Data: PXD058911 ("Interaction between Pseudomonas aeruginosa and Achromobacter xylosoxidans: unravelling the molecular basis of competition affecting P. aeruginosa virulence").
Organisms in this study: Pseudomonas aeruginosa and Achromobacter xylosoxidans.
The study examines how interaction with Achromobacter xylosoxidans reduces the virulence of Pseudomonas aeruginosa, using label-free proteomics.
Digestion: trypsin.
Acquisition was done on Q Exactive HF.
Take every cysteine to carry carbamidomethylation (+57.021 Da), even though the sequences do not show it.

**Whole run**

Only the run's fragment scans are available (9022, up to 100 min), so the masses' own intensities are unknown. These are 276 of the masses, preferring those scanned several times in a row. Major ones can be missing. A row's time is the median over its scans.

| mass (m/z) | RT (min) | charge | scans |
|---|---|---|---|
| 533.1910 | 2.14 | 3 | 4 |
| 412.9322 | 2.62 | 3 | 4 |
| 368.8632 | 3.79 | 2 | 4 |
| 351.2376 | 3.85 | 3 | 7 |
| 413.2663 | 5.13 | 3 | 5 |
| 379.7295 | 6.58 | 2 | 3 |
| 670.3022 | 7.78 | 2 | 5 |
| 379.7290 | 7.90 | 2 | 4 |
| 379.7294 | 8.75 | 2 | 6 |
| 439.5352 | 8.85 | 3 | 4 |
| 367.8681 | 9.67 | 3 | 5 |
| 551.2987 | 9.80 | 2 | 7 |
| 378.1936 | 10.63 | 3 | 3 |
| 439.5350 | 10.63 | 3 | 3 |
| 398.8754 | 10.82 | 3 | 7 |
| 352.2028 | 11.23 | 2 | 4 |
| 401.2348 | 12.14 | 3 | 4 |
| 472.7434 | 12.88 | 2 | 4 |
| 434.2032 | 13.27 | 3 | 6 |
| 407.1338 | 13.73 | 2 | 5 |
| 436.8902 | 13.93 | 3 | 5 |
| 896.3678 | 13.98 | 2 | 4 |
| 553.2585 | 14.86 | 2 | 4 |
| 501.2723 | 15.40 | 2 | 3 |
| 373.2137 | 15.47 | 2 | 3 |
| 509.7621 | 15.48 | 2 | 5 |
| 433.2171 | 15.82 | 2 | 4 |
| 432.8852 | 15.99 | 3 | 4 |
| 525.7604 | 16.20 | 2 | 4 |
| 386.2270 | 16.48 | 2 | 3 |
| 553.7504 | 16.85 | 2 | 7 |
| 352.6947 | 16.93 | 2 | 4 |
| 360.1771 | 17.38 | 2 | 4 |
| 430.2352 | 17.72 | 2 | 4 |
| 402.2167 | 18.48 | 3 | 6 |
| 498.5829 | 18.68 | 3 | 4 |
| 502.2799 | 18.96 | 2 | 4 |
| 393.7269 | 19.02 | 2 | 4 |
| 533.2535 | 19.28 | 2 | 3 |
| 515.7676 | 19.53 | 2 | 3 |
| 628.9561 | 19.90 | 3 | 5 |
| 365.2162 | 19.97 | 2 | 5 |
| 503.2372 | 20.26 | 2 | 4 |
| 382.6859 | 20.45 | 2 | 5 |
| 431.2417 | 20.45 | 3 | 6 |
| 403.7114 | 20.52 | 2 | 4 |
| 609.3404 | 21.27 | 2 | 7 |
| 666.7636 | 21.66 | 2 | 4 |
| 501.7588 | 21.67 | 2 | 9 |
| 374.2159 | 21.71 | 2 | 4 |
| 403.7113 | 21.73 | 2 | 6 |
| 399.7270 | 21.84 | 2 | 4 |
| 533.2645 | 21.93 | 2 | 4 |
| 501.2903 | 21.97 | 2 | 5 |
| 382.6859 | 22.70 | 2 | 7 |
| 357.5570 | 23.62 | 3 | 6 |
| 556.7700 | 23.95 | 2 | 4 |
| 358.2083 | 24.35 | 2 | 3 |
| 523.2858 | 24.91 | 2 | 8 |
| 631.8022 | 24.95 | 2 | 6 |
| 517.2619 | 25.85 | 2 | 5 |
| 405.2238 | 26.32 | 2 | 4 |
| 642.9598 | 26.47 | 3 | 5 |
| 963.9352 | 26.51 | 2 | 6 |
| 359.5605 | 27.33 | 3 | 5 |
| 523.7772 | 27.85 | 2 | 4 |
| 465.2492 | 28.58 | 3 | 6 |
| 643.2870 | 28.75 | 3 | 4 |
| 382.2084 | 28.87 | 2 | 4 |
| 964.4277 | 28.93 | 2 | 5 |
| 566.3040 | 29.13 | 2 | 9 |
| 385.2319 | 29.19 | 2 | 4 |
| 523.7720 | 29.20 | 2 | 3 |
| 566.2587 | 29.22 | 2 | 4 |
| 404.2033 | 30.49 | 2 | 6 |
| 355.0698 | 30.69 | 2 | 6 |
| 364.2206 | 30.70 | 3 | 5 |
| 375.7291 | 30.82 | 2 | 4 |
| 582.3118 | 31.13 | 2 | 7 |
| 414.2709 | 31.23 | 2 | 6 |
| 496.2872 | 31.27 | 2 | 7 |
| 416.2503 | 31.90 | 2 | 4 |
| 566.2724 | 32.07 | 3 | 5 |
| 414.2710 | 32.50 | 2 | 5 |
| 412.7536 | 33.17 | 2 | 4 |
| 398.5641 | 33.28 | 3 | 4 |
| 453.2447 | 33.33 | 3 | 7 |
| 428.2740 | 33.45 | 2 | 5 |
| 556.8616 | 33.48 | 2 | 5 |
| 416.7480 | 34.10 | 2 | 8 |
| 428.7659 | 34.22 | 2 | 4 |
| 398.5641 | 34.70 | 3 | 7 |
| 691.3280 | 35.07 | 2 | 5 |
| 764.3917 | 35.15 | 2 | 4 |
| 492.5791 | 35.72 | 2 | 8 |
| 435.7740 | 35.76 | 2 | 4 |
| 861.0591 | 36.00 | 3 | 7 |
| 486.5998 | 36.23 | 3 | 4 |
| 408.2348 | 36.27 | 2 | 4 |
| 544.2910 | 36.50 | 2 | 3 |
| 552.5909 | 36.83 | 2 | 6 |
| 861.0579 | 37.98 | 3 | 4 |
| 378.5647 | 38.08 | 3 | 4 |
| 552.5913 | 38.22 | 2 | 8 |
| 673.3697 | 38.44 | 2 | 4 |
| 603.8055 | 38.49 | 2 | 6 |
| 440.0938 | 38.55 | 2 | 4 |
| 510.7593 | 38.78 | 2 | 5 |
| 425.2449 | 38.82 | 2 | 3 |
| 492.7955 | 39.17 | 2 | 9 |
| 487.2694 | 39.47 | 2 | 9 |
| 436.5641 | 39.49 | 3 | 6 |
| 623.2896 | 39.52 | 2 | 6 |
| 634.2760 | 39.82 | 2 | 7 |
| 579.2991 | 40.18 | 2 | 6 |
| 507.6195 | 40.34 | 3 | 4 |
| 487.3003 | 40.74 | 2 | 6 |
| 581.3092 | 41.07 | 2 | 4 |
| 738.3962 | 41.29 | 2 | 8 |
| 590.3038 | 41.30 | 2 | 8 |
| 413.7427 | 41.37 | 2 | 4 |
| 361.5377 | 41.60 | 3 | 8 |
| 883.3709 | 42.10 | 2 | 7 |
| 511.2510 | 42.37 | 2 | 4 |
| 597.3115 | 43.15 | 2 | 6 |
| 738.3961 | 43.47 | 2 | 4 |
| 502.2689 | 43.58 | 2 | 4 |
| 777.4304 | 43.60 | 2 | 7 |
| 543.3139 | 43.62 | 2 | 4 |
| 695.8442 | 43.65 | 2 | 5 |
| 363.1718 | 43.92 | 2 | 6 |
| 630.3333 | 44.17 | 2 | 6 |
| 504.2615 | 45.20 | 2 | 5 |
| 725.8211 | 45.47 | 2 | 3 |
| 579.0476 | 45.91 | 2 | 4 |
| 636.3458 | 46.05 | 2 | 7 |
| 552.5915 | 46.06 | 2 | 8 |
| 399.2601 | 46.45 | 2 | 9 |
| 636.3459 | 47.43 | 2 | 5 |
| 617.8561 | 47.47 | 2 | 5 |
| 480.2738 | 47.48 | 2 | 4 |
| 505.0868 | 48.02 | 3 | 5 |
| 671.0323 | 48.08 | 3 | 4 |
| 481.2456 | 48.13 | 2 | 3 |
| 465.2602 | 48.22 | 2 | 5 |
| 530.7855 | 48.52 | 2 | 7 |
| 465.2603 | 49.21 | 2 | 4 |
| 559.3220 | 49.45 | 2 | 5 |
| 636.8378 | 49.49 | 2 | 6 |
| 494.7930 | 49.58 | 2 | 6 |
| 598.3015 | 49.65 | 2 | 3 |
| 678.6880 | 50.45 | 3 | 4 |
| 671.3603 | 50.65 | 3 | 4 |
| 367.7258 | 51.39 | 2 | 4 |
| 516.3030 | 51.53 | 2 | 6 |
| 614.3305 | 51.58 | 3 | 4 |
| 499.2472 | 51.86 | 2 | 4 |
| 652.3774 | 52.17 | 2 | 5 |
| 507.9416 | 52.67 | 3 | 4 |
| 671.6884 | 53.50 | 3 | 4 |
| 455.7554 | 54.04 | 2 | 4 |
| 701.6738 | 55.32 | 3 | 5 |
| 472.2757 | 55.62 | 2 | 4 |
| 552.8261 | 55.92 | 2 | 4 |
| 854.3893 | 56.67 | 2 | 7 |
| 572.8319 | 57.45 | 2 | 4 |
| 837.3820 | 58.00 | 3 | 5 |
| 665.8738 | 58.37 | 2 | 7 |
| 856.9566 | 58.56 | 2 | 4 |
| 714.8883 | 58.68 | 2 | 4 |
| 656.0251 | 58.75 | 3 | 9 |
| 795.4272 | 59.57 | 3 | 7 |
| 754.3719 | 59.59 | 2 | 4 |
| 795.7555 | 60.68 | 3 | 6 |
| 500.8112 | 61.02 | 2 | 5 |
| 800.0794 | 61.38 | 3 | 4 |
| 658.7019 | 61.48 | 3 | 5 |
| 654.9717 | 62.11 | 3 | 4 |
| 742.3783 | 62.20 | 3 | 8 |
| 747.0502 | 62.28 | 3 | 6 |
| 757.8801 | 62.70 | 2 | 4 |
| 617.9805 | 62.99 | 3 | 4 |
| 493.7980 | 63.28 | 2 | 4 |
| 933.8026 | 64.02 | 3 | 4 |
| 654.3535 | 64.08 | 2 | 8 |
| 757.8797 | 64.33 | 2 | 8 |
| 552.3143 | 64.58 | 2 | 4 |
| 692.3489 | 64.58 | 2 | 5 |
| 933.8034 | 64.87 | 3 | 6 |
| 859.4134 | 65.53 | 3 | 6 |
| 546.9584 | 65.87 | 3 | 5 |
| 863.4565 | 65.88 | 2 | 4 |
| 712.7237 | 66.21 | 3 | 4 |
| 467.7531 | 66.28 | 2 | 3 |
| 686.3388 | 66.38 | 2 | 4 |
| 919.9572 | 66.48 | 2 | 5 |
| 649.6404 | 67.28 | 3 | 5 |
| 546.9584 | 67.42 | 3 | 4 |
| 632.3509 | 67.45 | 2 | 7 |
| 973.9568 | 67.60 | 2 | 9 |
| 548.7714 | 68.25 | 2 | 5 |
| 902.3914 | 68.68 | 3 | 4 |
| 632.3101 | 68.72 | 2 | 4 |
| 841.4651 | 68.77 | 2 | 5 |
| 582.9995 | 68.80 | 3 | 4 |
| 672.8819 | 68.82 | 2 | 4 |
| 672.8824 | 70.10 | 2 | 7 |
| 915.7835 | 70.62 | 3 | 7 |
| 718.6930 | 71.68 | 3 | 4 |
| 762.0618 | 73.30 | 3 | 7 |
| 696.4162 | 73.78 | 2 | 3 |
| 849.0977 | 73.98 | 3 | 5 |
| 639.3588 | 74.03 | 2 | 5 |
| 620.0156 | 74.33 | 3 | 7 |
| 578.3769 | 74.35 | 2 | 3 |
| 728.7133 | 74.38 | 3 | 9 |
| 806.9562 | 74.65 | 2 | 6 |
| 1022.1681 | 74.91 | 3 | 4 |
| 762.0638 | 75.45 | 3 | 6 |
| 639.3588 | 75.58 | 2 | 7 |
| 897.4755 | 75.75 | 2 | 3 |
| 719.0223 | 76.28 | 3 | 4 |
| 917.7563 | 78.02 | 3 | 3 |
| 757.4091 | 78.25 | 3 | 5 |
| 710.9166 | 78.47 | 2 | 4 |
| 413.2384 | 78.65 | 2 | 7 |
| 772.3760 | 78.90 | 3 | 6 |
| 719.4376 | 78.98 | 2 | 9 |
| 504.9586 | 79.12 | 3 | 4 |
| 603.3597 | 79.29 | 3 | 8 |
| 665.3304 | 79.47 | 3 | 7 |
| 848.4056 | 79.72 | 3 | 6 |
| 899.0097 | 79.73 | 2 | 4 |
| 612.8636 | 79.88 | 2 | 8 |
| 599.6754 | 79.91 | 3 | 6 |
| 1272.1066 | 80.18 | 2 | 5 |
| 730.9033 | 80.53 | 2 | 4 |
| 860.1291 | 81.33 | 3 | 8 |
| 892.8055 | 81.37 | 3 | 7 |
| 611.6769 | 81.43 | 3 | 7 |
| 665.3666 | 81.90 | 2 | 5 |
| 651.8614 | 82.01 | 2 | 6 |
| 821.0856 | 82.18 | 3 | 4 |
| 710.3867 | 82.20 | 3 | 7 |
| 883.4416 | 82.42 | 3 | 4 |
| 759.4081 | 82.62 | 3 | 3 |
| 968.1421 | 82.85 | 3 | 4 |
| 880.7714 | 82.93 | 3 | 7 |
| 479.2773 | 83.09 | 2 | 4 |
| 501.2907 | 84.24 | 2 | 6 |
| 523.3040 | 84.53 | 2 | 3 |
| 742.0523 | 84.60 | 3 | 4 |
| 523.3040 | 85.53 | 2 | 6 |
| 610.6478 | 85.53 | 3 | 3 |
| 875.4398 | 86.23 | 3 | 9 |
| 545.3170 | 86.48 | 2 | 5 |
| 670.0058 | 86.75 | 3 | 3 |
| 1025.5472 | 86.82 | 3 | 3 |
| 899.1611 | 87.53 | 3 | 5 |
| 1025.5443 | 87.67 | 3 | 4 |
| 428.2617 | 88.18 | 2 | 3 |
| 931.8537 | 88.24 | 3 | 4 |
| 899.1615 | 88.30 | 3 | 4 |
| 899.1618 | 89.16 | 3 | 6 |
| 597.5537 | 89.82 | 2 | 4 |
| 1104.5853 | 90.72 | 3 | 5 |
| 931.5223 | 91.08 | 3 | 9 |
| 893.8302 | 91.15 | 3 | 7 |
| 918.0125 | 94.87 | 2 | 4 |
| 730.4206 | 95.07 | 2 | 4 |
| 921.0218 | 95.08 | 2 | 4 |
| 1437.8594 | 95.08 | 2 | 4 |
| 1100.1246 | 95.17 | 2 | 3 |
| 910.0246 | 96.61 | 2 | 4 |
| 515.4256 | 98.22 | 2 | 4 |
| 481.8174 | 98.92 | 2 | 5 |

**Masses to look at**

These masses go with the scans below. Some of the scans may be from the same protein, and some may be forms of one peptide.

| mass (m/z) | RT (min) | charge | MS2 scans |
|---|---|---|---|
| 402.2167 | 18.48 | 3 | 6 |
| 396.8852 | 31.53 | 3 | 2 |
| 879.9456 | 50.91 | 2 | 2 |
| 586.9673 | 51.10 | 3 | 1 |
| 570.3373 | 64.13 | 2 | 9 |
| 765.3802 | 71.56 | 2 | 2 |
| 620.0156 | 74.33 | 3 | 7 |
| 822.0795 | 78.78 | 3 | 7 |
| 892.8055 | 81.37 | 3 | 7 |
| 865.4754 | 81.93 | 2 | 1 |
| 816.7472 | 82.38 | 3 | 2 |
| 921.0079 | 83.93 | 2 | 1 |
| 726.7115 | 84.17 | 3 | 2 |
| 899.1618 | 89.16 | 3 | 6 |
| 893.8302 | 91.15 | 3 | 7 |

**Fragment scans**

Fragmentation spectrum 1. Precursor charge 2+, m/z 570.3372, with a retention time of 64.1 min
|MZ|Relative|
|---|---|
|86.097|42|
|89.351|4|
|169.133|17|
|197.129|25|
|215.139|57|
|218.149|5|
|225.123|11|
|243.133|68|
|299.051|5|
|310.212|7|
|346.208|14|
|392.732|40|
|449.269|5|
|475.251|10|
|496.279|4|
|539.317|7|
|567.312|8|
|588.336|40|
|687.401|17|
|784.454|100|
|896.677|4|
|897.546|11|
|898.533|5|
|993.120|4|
Identified fragments: 784.45 -> y8, 243.13 -> b2, 215.14 -> a2, 86.10 -> imm. L/I, 392.73 -> y8++, 588.34 -> y6, 197.13 -> int PV, 687.40 -> y7, 169.13 -> int PV-CO, 346.21 -> y4, 897.55 -> y9, 225.12 -> b2-H2O, 475.25 -> y5, 567.31 -> int PVLEGA, 310.21 -> int LPV, 449.27 -> y9++, 218.15 -> y2, 496.28 -> int PVLEG
Matches:
1) ELLPVLEGAAK: high

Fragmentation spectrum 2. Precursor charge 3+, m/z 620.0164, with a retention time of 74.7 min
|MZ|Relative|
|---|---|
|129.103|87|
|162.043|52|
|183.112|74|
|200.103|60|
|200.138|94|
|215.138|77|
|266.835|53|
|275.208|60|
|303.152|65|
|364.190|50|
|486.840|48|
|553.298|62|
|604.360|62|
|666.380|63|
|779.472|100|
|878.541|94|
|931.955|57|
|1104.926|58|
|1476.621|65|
Identified fragments: 779.47 -> y6, 878.54 -> y7, 200.14 -> a2, 129.10 -> y1-H2O, 666.38 -> y5, 553.30 -> y4, 275.21 -> y2
Matches:
1) QVAQLDDPLVLLYDKK: fairly high

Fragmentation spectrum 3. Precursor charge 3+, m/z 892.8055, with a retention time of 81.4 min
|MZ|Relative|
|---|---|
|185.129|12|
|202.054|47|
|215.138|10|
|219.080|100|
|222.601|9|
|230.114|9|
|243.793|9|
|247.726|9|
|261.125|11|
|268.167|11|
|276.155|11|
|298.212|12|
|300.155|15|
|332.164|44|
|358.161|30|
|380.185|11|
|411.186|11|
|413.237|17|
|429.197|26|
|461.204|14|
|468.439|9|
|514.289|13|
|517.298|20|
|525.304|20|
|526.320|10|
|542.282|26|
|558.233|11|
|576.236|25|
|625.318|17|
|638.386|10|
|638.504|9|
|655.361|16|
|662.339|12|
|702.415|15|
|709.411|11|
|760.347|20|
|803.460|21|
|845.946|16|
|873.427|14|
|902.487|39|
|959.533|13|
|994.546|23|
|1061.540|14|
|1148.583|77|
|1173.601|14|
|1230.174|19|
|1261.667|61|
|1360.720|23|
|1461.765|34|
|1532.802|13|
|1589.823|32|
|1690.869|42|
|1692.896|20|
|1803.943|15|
Identified fragments: 219.08 -> b2, 1148.58 -> y10, 1261.67 -> y11, 332.16 -> b3, 1690.87 -> y16, 902.49 -> y17++, 1461.77 -> y13, 1589.82 -> y15, 358.16 -> int LED, 429.20 -> int EDIA, 576.24 -> b5, 994.55 -> y19++, 1360.72 -> y12, 803.46 -> y7, 517.30 -> y4, 760.35 -> b7, 413.24 -> int DIAI, 625.32 -> b6-CH4SO, 845.95 -> y16++, 702.42 -> y6, 300.16 -> int DIA, 1803.94 -> y17, 873.43 -> b8, 1061.54 -> y9, 461.20 -> b4, 1532.80 -> y14, 298.21 -> int IAI, 185.13 -> int IA, 261.13 -> int M[Oxidation]L, 558.23 -> b5-H2O, 276.16 -> y2, 215.14 -> int LT, 230.11 -> int TGA
Matches:
1) AM[Oxidation]LEDIAILTGATVISEETGKQLEK: high

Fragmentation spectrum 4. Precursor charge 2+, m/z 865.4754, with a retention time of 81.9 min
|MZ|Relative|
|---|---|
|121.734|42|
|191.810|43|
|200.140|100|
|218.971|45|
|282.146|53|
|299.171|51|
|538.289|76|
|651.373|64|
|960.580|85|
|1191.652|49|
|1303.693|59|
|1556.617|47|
Identified fragments: 200.14 -> a2, 960.58 -> y8, 538.29 -> y4, 651.37 -> y5, 282.15 -> b3-NH3, 299.17 -> b3
Matches:
1) QVAQLDDPLVLLYDK: fairly high

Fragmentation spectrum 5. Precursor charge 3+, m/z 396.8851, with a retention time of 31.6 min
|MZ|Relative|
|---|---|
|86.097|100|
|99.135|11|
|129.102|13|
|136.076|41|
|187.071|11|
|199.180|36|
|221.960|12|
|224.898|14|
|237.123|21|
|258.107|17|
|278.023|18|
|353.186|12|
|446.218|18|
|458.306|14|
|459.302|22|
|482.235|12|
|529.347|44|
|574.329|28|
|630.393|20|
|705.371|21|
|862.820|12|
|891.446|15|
Identified fragments: 86.10 -> imm. L/I, 199.18 -> a2, 574.33 -> y5, 459.30 -> y4, 705.37 -> y6, 446.22 -> y8++, 258.11 -> int ADA, 891.45 -> y8, 353.19 -> y6++, 187.07 -> int AD
Matches:
1) IIADAMDKVGR: fairly high

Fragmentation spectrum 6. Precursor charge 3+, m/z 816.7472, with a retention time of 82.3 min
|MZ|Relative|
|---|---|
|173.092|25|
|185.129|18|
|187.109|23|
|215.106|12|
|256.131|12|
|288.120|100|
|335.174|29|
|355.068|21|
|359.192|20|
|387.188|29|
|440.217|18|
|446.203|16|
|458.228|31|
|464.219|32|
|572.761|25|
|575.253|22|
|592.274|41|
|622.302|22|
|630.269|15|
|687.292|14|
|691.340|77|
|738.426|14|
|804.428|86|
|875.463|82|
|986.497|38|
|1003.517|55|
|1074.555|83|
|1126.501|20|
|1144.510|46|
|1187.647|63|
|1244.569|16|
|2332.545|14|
Identified fragments: 288.12 -> b3, 804.43 -> y7, 1074.56 -> y10, 875.46 -> y8, 691.34 -> y6, 1187.65 -> y11, 1003.52 -> y9, 1144.51 -> b13-H2O, 592.27 -> y5, 986.50 -> y9-NH3, 464.22 -> y4, 458.23 -> b5, 387.19 -> b4, 335.17 -> y3, 173.09 -> b2, 575.25 -> y5-NH3, 359.19 -> a4, 185.13 -> int LA, 440.22 -> b5-H2O, 446.20 -> y4-H2O, 630.27 -> b7, 687.29 -> b8
Matches:
1) TADVAGDGTTTATVLAQAIVQEGMK: high

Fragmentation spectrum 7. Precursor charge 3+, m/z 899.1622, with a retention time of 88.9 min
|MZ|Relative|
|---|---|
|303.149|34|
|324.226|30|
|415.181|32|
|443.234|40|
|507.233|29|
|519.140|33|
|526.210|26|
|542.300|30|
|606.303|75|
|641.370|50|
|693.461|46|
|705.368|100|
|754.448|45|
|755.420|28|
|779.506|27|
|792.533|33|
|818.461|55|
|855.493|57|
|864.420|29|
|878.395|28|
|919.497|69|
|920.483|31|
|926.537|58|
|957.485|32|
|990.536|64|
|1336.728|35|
Identified fragments: 705.37 -> y6, 606.30 -> y5, 919.50 -> y8, 990.54 -> y9, 926.54 -> y9-CH4SO, 818.46 -> y7, 641.37 -> y6-CH4SO, 693.46 -> b7, 443.23 -> y4-CH4SO, 792.53 -> b8, 415.18 -> int VAED, 324.23 -> int PLL, 542.30 -> y5-CH4SO, 507.23 -> y4
Matches:
1) AGKPLLIVAEDVEGEALATLVVNAM[Oxidation]R: fairly high

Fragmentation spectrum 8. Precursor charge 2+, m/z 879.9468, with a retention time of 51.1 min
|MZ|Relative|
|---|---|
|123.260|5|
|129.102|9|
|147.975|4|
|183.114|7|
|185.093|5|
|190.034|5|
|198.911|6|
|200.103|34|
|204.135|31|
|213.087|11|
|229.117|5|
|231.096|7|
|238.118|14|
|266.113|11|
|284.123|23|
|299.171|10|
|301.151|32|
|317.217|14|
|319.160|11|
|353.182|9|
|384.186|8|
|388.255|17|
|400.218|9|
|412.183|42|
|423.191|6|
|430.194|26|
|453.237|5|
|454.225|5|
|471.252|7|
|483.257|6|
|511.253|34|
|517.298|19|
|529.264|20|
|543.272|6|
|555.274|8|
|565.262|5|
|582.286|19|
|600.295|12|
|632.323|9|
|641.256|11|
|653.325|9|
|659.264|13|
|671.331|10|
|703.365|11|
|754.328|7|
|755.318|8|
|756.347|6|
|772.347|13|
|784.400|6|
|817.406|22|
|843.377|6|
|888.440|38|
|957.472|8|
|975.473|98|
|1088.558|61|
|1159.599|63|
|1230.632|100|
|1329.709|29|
Identified fragments: 1230.63 -> y13, 975.47 -> y10, 1159.60 -> y12, 1088.56 -> y11, 412.18 -> b4-H2O, 888.44 -> y9, 200.10 -> int AQ, 511.25 -> b5-H2O, 301.15 -> int TAQ, 204.14 -> y2, 1329.71 -> y14, 430.19 -> b4, 284.12 -> b3-H2O, 817.41 -> y8, 529.26 -> b5, 582.29 -> b6-H2O, 517.30 -> y5, 388.26 -> y4, 317.22 -> y3, 600.30 -> b6, 213.09 -> b2-H2O, 703.37 -> y7, 299.17 -> int AQV, 671.33 -> b7, 632.32 -> y6, 129.10 -> y1-H2O, 400.22 -> int TAQV, 653.33 -> b7-H2O, 957.47 -> y10-H2O, 231.10 -> b2
Matches:
1) ETAQVAALSANADEAIGK: high

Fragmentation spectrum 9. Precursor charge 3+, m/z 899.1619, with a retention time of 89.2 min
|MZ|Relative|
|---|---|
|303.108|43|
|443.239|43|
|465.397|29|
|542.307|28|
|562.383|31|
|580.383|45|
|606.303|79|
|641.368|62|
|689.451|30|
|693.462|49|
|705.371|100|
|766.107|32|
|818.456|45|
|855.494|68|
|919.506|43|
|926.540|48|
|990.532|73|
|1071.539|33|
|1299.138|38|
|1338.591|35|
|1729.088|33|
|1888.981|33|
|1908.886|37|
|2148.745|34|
The same precursor as scan 7 and at about the same time. Shared peaks include scan 7's b7, y5, y6, y7, y8 and y9.
Identified fragments: 705.37 -> y6, 606.30 -> y5, 990.53 -> y9, 641.37 -> y6-CH4SO, 693.46 -> b7, 926.54 -> y9-CH4SO, 580.38 -> b6, 818.46 -> y7, 919.51 -> y8, 443.24 -> y4-CH4SO, 542.31 -> y5-CH4SO
Matches:
1) AGKPLLIVAEDVEGEALATLVVNAM[Oxidation]R: fairly high

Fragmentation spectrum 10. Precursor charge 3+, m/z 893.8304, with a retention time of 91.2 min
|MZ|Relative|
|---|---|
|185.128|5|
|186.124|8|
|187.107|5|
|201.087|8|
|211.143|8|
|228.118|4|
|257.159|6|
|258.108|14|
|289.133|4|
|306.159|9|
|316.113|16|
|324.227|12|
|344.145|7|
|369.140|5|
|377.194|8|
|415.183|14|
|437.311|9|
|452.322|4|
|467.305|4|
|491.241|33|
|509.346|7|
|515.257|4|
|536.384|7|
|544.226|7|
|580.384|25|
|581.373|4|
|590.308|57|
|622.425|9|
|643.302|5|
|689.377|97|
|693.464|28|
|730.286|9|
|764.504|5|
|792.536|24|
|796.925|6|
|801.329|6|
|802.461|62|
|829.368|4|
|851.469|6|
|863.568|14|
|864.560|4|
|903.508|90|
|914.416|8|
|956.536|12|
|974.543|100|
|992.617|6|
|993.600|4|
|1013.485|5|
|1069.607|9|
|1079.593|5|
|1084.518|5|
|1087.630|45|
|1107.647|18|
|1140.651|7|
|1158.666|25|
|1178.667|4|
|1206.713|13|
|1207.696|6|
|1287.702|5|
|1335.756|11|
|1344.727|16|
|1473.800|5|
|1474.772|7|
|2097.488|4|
Against scan 9, this peptide measures about 15.99 Da lighter. The peaks in common include scan 9's b6 and b7. Moved by the same mass: scan 9's y5 to 590.31, y6 to 689.38, y7 to 802.46, y8 to 903.51, y9 to 974.54.
Identified fragments: 974.54 -> y9, 689.38 -> y6, 903.51 -> y8, 802.46 -> y7, 590.31 -> y5, 1087.63 -> y10, 491.24 -> y4, 693.46 -> b7, 580.38 -> b6, 1158.67 -> y11, 792.54 -> b8, 1107.65 -> b11, 1344.73 -> y13, 316.11 -> int AED, 415.18 -> int VAED, 863.57 -> b9, 258.11 -> int GEA, 1206.71 -> b12, 956.54 -> y9-H2O, 324.23 -> int PLL, 1335.76 -> b13, 306.16 -> y2, 437.31 -> int PLLI, 1069.61 -> y10-H2O, 211.14 -> int PL, 377.19 -> y3, 201.09 -> int AE, 186.12 -> int GK, 536.38 -> int PLLIV, 344.15 -> int EDV, 1140.65 -> y11-H2O, 257.16 -> b3, 992.62 -> b10, 796.93 -> b16++, 1473.80 -> y14, 1287.70 -> y12, 185.13 -> int AL, 1178.67 -> b24-H2O++, 289.13 -> y2-NH3, 452.32 -> int KPLL, 467.31 -> b5
Matches:
1) AGKPLLIVAEDVEGEALATLVVNAMR: high

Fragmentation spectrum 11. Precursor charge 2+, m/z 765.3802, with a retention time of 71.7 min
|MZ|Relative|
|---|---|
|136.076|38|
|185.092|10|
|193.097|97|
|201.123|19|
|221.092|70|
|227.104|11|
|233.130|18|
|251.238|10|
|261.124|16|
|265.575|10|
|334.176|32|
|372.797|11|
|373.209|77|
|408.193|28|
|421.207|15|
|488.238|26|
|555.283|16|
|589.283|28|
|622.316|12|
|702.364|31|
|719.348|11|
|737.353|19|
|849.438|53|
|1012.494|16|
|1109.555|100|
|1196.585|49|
Identified fragments: 1109.56 -> y9, 193.10 -> a2, 373.21 -> y3, 221.09 -> b2, 849.44 -> y7, 1196.59 -> y10, 136.08 -> imm. Y, 334.18 -> b3, 702.36 -> y6, 408.19 -> int PYF, 589.28 -> y5, 488.24 -> y4, 737.35 -> int PYFITD, 201.12 -> int LS, 233.13 -> int PY-CO, 261.12 -> int PY, 555.28 -> y9++, 1012.49 -> y8, 421.21 -> b4, 227.10 -> int PE, 185.09 -> int SP
Matches:
1) GYLSPYFITDPEK: high

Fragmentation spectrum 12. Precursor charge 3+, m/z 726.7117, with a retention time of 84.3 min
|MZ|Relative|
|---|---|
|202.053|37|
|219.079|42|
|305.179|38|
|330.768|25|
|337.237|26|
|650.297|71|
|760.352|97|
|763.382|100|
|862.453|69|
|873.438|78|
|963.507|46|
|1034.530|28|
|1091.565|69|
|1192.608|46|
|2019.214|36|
Relative to scan 3, the neutral mass is about 498.28 Da lighter. The peaks in common include that scan's b2, b7 and b8. Shifted by that mass: scan 3's y7 to 305.18 (y3 here), y10 to 650.30 (y6 here), y11 to 763.38 (y7 here), y12 to 862.45 (y8 here), y14 to 1034.53 (y10 here).
Identified fragments: 763.38 -> y7, 760.35 -> b7, 873.44 -> b8, 650.30 -> y6, 862.45 -> y8, 1091.57 -> y11, 963.51 -> y9, 1192.61 -> y12, 219.08 -> b2, 305.18 -> y3, 1034.53 -> y10
Matches:
1) AM[Oxidation]LEDIAILTGATVISEETGK: high

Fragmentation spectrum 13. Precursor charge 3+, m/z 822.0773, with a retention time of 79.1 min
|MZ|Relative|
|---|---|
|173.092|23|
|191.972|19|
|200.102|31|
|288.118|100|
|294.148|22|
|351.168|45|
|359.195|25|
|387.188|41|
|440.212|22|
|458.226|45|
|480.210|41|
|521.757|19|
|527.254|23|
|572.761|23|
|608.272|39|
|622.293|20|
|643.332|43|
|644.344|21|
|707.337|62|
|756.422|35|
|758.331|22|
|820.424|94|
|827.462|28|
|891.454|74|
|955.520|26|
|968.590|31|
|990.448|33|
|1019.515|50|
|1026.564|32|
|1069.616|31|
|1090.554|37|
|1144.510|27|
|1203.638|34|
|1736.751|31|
Relative to scan 6, the neutral mass is about 15.99 Da heavier. Recurring here: scan 6's b2, b3, b4 and b5. Shifted by that mass: scan 6's y3 to 351.17, y4 to 480.21, y5 to 608.27, y6 to 707.34, y7 to 820.42.
Identified fragments: 288.12 -> b3, 820.42 -> y7, 891.45 -> y8, 707.34 -> y6, 1019.52 -> y9, 351.17 -> y3, 458.23 -> b5, 643.33 -> y12-NH3++, 387.19 -> b4, 480.21 -> y4, 608.27 -> y5, 1090.55 -> y10, 756.42 -> y7-CH4SO, 1203.64 -> y11, 990.45 -> b11, 200.10 -> int AQ, 827.46 -> y8-CH4SO, 1144.51 -> b13-H2O, 955.52 -> y9-CH4SO, 173.09 -> b2, 294.15 -> y2, 440.21 -> b5-H2O
Matches:
1) TADVAGDGTTTATVLAQAIVQEGM[Oxidation]K: high

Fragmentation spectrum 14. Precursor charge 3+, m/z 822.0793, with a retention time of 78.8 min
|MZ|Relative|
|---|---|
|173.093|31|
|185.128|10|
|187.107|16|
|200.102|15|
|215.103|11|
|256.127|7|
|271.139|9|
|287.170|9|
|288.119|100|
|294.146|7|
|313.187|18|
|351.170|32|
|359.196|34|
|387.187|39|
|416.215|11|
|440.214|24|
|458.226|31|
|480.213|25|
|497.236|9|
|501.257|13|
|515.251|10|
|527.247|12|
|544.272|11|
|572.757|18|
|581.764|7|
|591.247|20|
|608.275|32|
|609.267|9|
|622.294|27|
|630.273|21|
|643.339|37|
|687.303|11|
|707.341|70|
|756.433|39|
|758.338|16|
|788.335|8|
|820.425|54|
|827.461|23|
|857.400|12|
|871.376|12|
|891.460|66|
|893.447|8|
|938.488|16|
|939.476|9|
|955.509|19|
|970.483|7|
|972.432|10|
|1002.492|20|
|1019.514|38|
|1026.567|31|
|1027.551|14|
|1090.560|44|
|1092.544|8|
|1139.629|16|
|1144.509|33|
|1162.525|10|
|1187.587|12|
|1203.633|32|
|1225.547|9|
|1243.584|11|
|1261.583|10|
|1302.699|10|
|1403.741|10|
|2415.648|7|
The same precursor as scan 13 and at about the same time. Recurring here: scan 13's y4, y5, y6, y7, y8, y9, y10 and y11.
Identified fragments: 288.12 -> b3, 707.34 -> y6, 891.46 -> y8, 820.43 -> y7, 1090.56 -> y10, 387.19 -> b4, 1019.51 -> y9, 643.34 -> y12-NH3++, 1144.51 -> b13-H2O, 608.28 -> y5, 1203.63 -> y11, 351.17 -> y3, 173.09 -> b2, 458.23 -> b5, 480.21 -> y4, 440.21 -> b5-H2O, 827.46 -> y8-CH4SO, 630.27 -> b7, 1002.49 -> y9-NH3, 591.25 -> y5-NH3, 313.19 -> int LAQ, 187.11 -> int DV-CO, 200.10 -> int AQ, 501.26 -> y9-H2O++, 871.38 -> b10-H2O, 544.27 -> y5-CH4SO, 1243.58 -> b14-H2O, 416.22 -> y4-CH4SO, 215.10 -> int DV, 687.30 -> b8, 515.25 -> b6, 1403.74 -> y13, 1162.53 -> b13, 1302.70 -> y12, 1261.58 -> b14, 185.13 -> int LA, 972.43 -> b11-H2O, 271.14 -> int AQA, 287.17 -> y3-CH4SO, 497.24 -> b6-H2O, 788.34 -> b9, 294.15 -> y2
Matches:
1) TADVAGDGTTTATVLAQAIVQEGM[Oxidation]K: high

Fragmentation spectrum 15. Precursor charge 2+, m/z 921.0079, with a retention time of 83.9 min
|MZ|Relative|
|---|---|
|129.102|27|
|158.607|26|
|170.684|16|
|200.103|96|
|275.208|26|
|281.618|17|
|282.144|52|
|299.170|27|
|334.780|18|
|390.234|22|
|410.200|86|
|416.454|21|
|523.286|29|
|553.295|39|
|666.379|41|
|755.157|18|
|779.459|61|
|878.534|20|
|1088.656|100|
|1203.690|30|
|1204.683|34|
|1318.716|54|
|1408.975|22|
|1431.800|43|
Compared with scan 2, the neutral mass is about 17.03 Da lighter. Recurring here: scan 2's y2, y4, y5, y6 and y7.
Identified fragments: 1088.66 -> y9, 200.10 -> int AQ, 410.20 -> b4, 779.46 -> y6, 1318.72 -> y11, 282.14 -> b3, 1431.80 -> y12, 666.38 -> y5, 553.30 -> y4, 1204.68 -> y10 iso1, 1203.69 -> y10, 523.29 -> b5, 129.10 -> y1-H2O, 299.17 -> int VAQ, 275.21 -> y2, 390.23 -> y3, 878.53 -> y7
Matches:
1) [Gln->pyro-Glu]-QVAQLDDPLVLLYDKK: high

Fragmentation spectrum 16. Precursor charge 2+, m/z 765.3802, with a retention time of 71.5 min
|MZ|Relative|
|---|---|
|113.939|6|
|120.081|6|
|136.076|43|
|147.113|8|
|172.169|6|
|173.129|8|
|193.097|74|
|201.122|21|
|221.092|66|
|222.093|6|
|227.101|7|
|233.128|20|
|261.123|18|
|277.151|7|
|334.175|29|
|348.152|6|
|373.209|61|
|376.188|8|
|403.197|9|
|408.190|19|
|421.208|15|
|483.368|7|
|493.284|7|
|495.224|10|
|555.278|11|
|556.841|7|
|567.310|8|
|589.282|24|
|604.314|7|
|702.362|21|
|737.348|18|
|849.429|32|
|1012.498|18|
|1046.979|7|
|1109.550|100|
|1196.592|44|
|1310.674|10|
Same precursor as scan 11 and at about the same time. Shared peaks include scan 11's y3, y5, y6, y7, y8, y9, y9++ and y10.
Identified fragments: 1109.55 -> y9, 193.10 -> a2, 221.09 -> b2, 373.21 -> y3, 1196.59 -> y10, 136.08 -> imm. Y, 849.43 -> y7, 334.18 -> b3, 589.28 -> y5, 201.12 -> int LS, 702.36 -> y6, 233.13 -> int PY-CO, 408.19 -> int PYF, 261.12 -> int PY, 737.35 -> int PYFITD, 1012.50 -> y8, 421.21 -> b4, 555.28 -> y9++, 495.22 -> int SPYF, 403.20 -> b4-H2O, 147.11 -> y1, 173.13 -> int LS-CO, 227.10 -> int PE, 120.08 -> imm. F
Matches:
1) GYLSPYFITDPEK: high

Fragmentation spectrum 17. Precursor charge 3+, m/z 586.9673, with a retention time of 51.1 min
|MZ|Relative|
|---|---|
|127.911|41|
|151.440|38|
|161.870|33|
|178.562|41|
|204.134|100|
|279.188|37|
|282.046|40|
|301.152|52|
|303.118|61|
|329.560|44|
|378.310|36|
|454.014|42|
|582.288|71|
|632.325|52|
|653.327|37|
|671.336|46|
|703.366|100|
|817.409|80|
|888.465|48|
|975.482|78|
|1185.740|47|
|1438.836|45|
Same neutral mass as scan 8, at another charge and at about the same time. Shared peaks include scan 8's b7, y2, y6, y7, y8 and y10.
Identified fragments: 703.37 -> y7, 204.13 -> y2, 817.41 -> y8, 975.48 -> y10, 582.29 -> b6-H2O, 301.15 -> int TAQ, 632.33 -> y6, 671.34 -> b7, 653.33 -> b7-H2O
Matches:
1) ETAQVAALSANADEAIGK: fairly high

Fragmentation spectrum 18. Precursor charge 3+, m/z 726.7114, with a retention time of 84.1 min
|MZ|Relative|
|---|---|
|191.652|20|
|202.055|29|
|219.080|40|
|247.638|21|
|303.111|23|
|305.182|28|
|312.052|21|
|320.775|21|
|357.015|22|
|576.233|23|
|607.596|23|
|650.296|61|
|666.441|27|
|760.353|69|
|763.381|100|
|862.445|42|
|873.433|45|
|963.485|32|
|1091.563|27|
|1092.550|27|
Same precursor as scan 12 and at about the same time. The peaks in common include scan 12's b7, b8, y3, y6, y7, y8, y9 and y11.
Identified fragments: 763.38 -> y7, 760.35 -> b7, 650.30 -> y6, 873.43 -> b8, 862.45 -> y8, 219.08 -> b2, 963.49 -> y9, 305.18 -> y3, 1091.56 -> y11, 576.23 -> b5
Matches:
1) AM[Oxidation]LEDIAILTGATVISEETGK: high

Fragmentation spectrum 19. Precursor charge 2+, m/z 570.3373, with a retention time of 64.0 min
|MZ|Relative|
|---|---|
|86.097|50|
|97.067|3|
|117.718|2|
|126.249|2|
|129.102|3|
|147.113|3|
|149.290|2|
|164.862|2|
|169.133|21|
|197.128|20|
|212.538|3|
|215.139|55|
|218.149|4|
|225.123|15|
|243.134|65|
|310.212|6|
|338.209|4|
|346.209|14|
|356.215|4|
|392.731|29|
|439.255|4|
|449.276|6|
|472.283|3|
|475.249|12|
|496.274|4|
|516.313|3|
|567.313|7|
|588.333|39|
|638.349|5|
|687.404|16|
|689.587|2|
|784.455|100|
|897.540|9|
The same precursor as scan 1 and at about the same time. Recurring here: that scan's y4, y5, y6, y7, y8, y8++, y9 and y9++.
Identified fragments: 784.46 -> y8, 243.13 -> b2, 215.14 -> a2, 86.10 -> imm. L/I, 588.33 -> y6, 392.73 -> y8++, 169.13 -> int PV-CO, 197.13 -> int PV, 687.40 -> y7, 225.12 -> b2-H2O, 346.21 -> y4, 475.25 -> y5, 897.54 -> y9, 567.31 -> int PVLEGA, 310.21 -> int LPV, 449.28 -> y9++, 439.26 -> int PVLE, 338.21 -> b3-H2O, 218.15 -> y2, 356.22 -> b3, 496.27 -> int PVLEG, 129.10 -> y1-H2O, 147.11 -> y1
Matches:
1) ELLPVLEGAAK: high

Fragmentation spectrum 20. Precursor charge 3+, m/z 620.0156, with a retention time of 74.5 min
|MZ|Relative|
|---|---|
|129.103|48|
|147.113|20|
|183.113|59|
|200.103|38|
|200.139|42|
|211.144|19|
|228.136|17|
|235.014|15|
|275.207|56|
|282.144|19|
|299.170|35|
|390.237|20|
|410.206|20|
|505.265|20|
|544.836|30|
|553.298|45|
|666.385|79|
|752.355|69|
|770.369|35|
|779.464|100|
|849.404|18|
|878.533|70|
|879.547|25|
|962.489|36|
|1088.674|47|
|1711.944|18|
The same precursor as scan 2 and at about the same time. Recurring here: that scan's y2, y4, y5, y6 and y7.
Identified fragments: 779.46 -> y6, 666.39 -> y5, 878.53 -> y7, 752.36 -> b7-H2O, 275.21 -> y2, 129.10 -> y1-H2O, 1088.67 -> y9, 553.30 -> y4, 200.14 -> a2, 200.10 -> int AQ, 962.49 -> b9-H2O, 299.17 -> b3, 770.37 -> b7, 544.84 -> y9++, 390.24 -> y3, 410.21 -> b4-NH3, 505.27 -> int LLYD, 147.11 -> y1, 211.14 -> int PL, 282.14 -> b3-NH3, 1711.94 -> b15, 849.40 -> b8-H2O, 228.14 -> b2
Matches:
1) QVAQLDDPLVLLYDKK: high

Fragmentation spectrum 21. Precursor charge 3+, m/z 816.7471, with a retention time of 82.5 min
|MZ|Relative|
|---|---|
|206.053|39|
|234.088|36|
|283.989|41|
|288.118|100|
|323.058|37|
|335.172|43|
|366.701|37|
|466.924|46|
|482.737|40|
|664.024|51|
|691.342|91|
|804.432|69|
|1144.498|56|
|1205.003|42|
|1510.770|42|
The same precursor as scan 6 and at about the same time. Shared peaks include that scan's b3, y3, y6 and y7.
Identified fragments: 288.12 -> b3, 691.34 -> y6, 804.43 -> y7, 1144.50 -> b13-H2O, 335.17 -> y3
Matches:
1) TADVAGDGTTTATVLAQAIVQEGMK: low

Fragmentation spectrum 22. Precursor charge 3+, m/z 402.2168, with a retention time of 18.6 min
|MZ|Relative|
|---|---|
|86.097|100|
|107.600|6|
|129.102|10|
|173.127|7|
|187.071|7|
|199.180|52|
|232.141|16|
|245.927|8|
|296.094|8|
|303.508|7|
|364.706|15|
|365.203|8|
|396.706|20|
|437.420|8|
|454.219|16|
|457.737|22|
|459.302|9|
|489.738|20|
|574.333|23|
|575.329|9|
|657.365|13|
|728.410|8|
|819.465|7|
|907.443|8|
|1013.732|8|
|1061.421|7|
Relative to scan 5, this peptide measures about 16.00 Da heavier. Shared peaks include that scan's y4 and y5. Moved by the same mass, divided by the ion's charge: scan 5's y8++ to 454.22.
Identified fragments: 86.10 -> imm. L/I, 199.18 -> a2, 574.33 -> y5, 457.74 -> y9-CH4SO++, 396.71 -> y7++, 489.74 -> y9++, 454.22 -> y8++, 232.14 -> y2, 364.71 -> y7-CH4SO++, 657.37 -> y6-CH4SO, 459.30 -> y4, 728.41 -> y7-CH4SO, 187.07 -> int AD
Matches:
1) IIADAM[Oxidation]DKVGR: high

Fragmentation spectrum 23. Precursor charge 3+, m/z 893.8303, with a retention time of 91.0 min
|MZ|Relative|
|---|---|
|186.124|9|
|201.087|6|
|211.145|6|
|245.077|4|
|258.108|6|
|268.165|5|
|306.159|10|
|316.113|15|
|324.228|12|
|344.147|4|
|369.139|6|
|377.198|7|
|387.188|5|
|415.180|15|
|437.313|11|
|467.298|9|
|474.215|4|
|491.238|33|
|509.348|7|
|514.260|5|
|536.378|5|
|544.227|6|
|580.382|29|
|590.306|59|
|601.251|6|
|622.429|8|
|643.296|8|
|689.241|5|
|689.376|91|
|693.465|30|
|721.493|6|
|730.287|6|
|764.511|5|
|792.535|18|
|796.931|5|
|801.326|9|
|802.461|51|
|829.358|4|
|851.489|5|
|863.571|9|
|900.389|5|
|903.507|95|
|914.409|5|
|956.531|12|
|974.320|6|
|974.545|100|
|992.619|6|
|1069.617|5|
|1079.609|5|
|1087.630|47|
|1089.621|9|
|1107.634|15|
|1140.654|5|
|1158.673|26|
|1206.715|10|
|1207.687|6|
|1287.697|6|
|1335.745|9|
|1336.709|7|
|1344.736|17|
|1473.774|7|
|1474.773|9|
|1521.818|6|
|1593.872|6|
The same precursor as scan 10 and at about the same time. The peaks in common include that scan's y7, y8, y9, y10, y11, y12, y13 and y14.
Identified fragments: 974.55 -> y9, 903.51 -> y8, 689.38 -> y6, 590.31 -> y5, 802.46 -> y7, 1087.63 -> y10, 491.24 -> y4, 693.47 -> b7, 580.38 -> b6, 1158.67 -> y11, 792.54 -> b8, 1344.74 -> y13, 1107.63 -> b11, 415.18 -> int VAED, 316.11 -> int AED, 956.53 -> y9-H2O, 324.23 -> int PLL, 437.31 -> int PLLI, 306.16 -> y2, 1206.72 -> b12, 1089.62 -> b11-H2O, 186.12 -> int GK, 467.30 -> b5, 1335.75 -> b13, 1474.77 -> y14 iso1, 863.57 -> b9, 1473.77 -> y14, 377.20 -> y3, 1521.82 -> b15, 211.15 -> int PL, 201.09 -> int AE, 258.11 -> int GEA, 1287.70 -> y12, 992.62 -> b10, 536.38 -> int PLLIV, 796.93 -> b16++, 1069.62 -> y10-H2O, 1140.65 -> y11-H2O, 344.15 -> int EDV, 474.22 -> y4-NH3, 245.08 -> int ED
Matches:
1) AGKPLLIVAEDVEGEALATLVVNAMR: high

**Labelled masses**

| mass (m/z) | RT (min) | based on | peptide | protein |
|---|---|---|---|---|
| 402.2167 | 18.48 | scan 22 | IIADAM[Oxidation]DKVGR | groEL |
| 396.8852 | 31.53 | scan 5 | IIADAMDKVGR | groEL |
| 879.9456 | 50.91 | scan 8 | ETAQVAALSANADEAIGK | groEL |
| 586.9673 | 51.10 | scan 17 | ETAQVAALSANADEAIGK | groEL |
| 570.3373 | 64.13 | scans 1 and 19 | ELLPVLEGAAK | groEL |
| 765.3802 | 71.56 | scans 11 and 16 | GYLSPYFITDPEK | groEL |
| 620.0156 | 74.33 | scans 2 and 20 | QVAQLDDPLVLLYDKK | groEL |
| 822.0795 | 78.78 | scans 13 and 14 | TADVAGDGTTTATVLAQAIVQEGM[Oxidation]K | groEL |
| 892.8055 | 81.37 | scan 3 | AM[Oxidation]LEDIAILTGATVISEETGKQLEK | groEL |
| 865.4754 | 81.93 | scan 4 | QVAQLDDPLVLLYDK | groEL |
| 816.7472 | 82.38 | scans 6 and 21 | TADVAGDGTTTATVLAQAIVQEGMK | groEL |
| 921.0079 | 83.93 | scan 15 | [Gln->pyro-Glu]-QVAQLDDPLVLLYDKK | groEL |
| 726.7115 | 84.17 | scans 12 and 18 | AM[Oxidation]LEDIAILTGATVISEETGK | groEL |
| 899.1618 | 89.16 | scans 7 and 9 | AGKPLLIVAEDVEGEALATLVVNAM[Oxidation]R | groEL |
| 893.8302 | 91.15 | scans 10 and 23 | AGKPLLIVAEDVEGEALATLVVNAMR | groEL |

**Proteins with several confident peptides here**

- Scans 1, 2, 3, 4, 5, 6, 7, 8, 9, 10, 11, 12, 13, 14, 15, 16, 17, 18, 19, 20, 22 and 23: 10 peptides of Chaperonin GroEL (groEL, A0A1R1JRB9, Alcaligenes xylosoxydans). These scans cover residues 81-105, 143-171, 198-226, 232-268 and 287-311 of its 540 residues. Scan 21 may belong here too.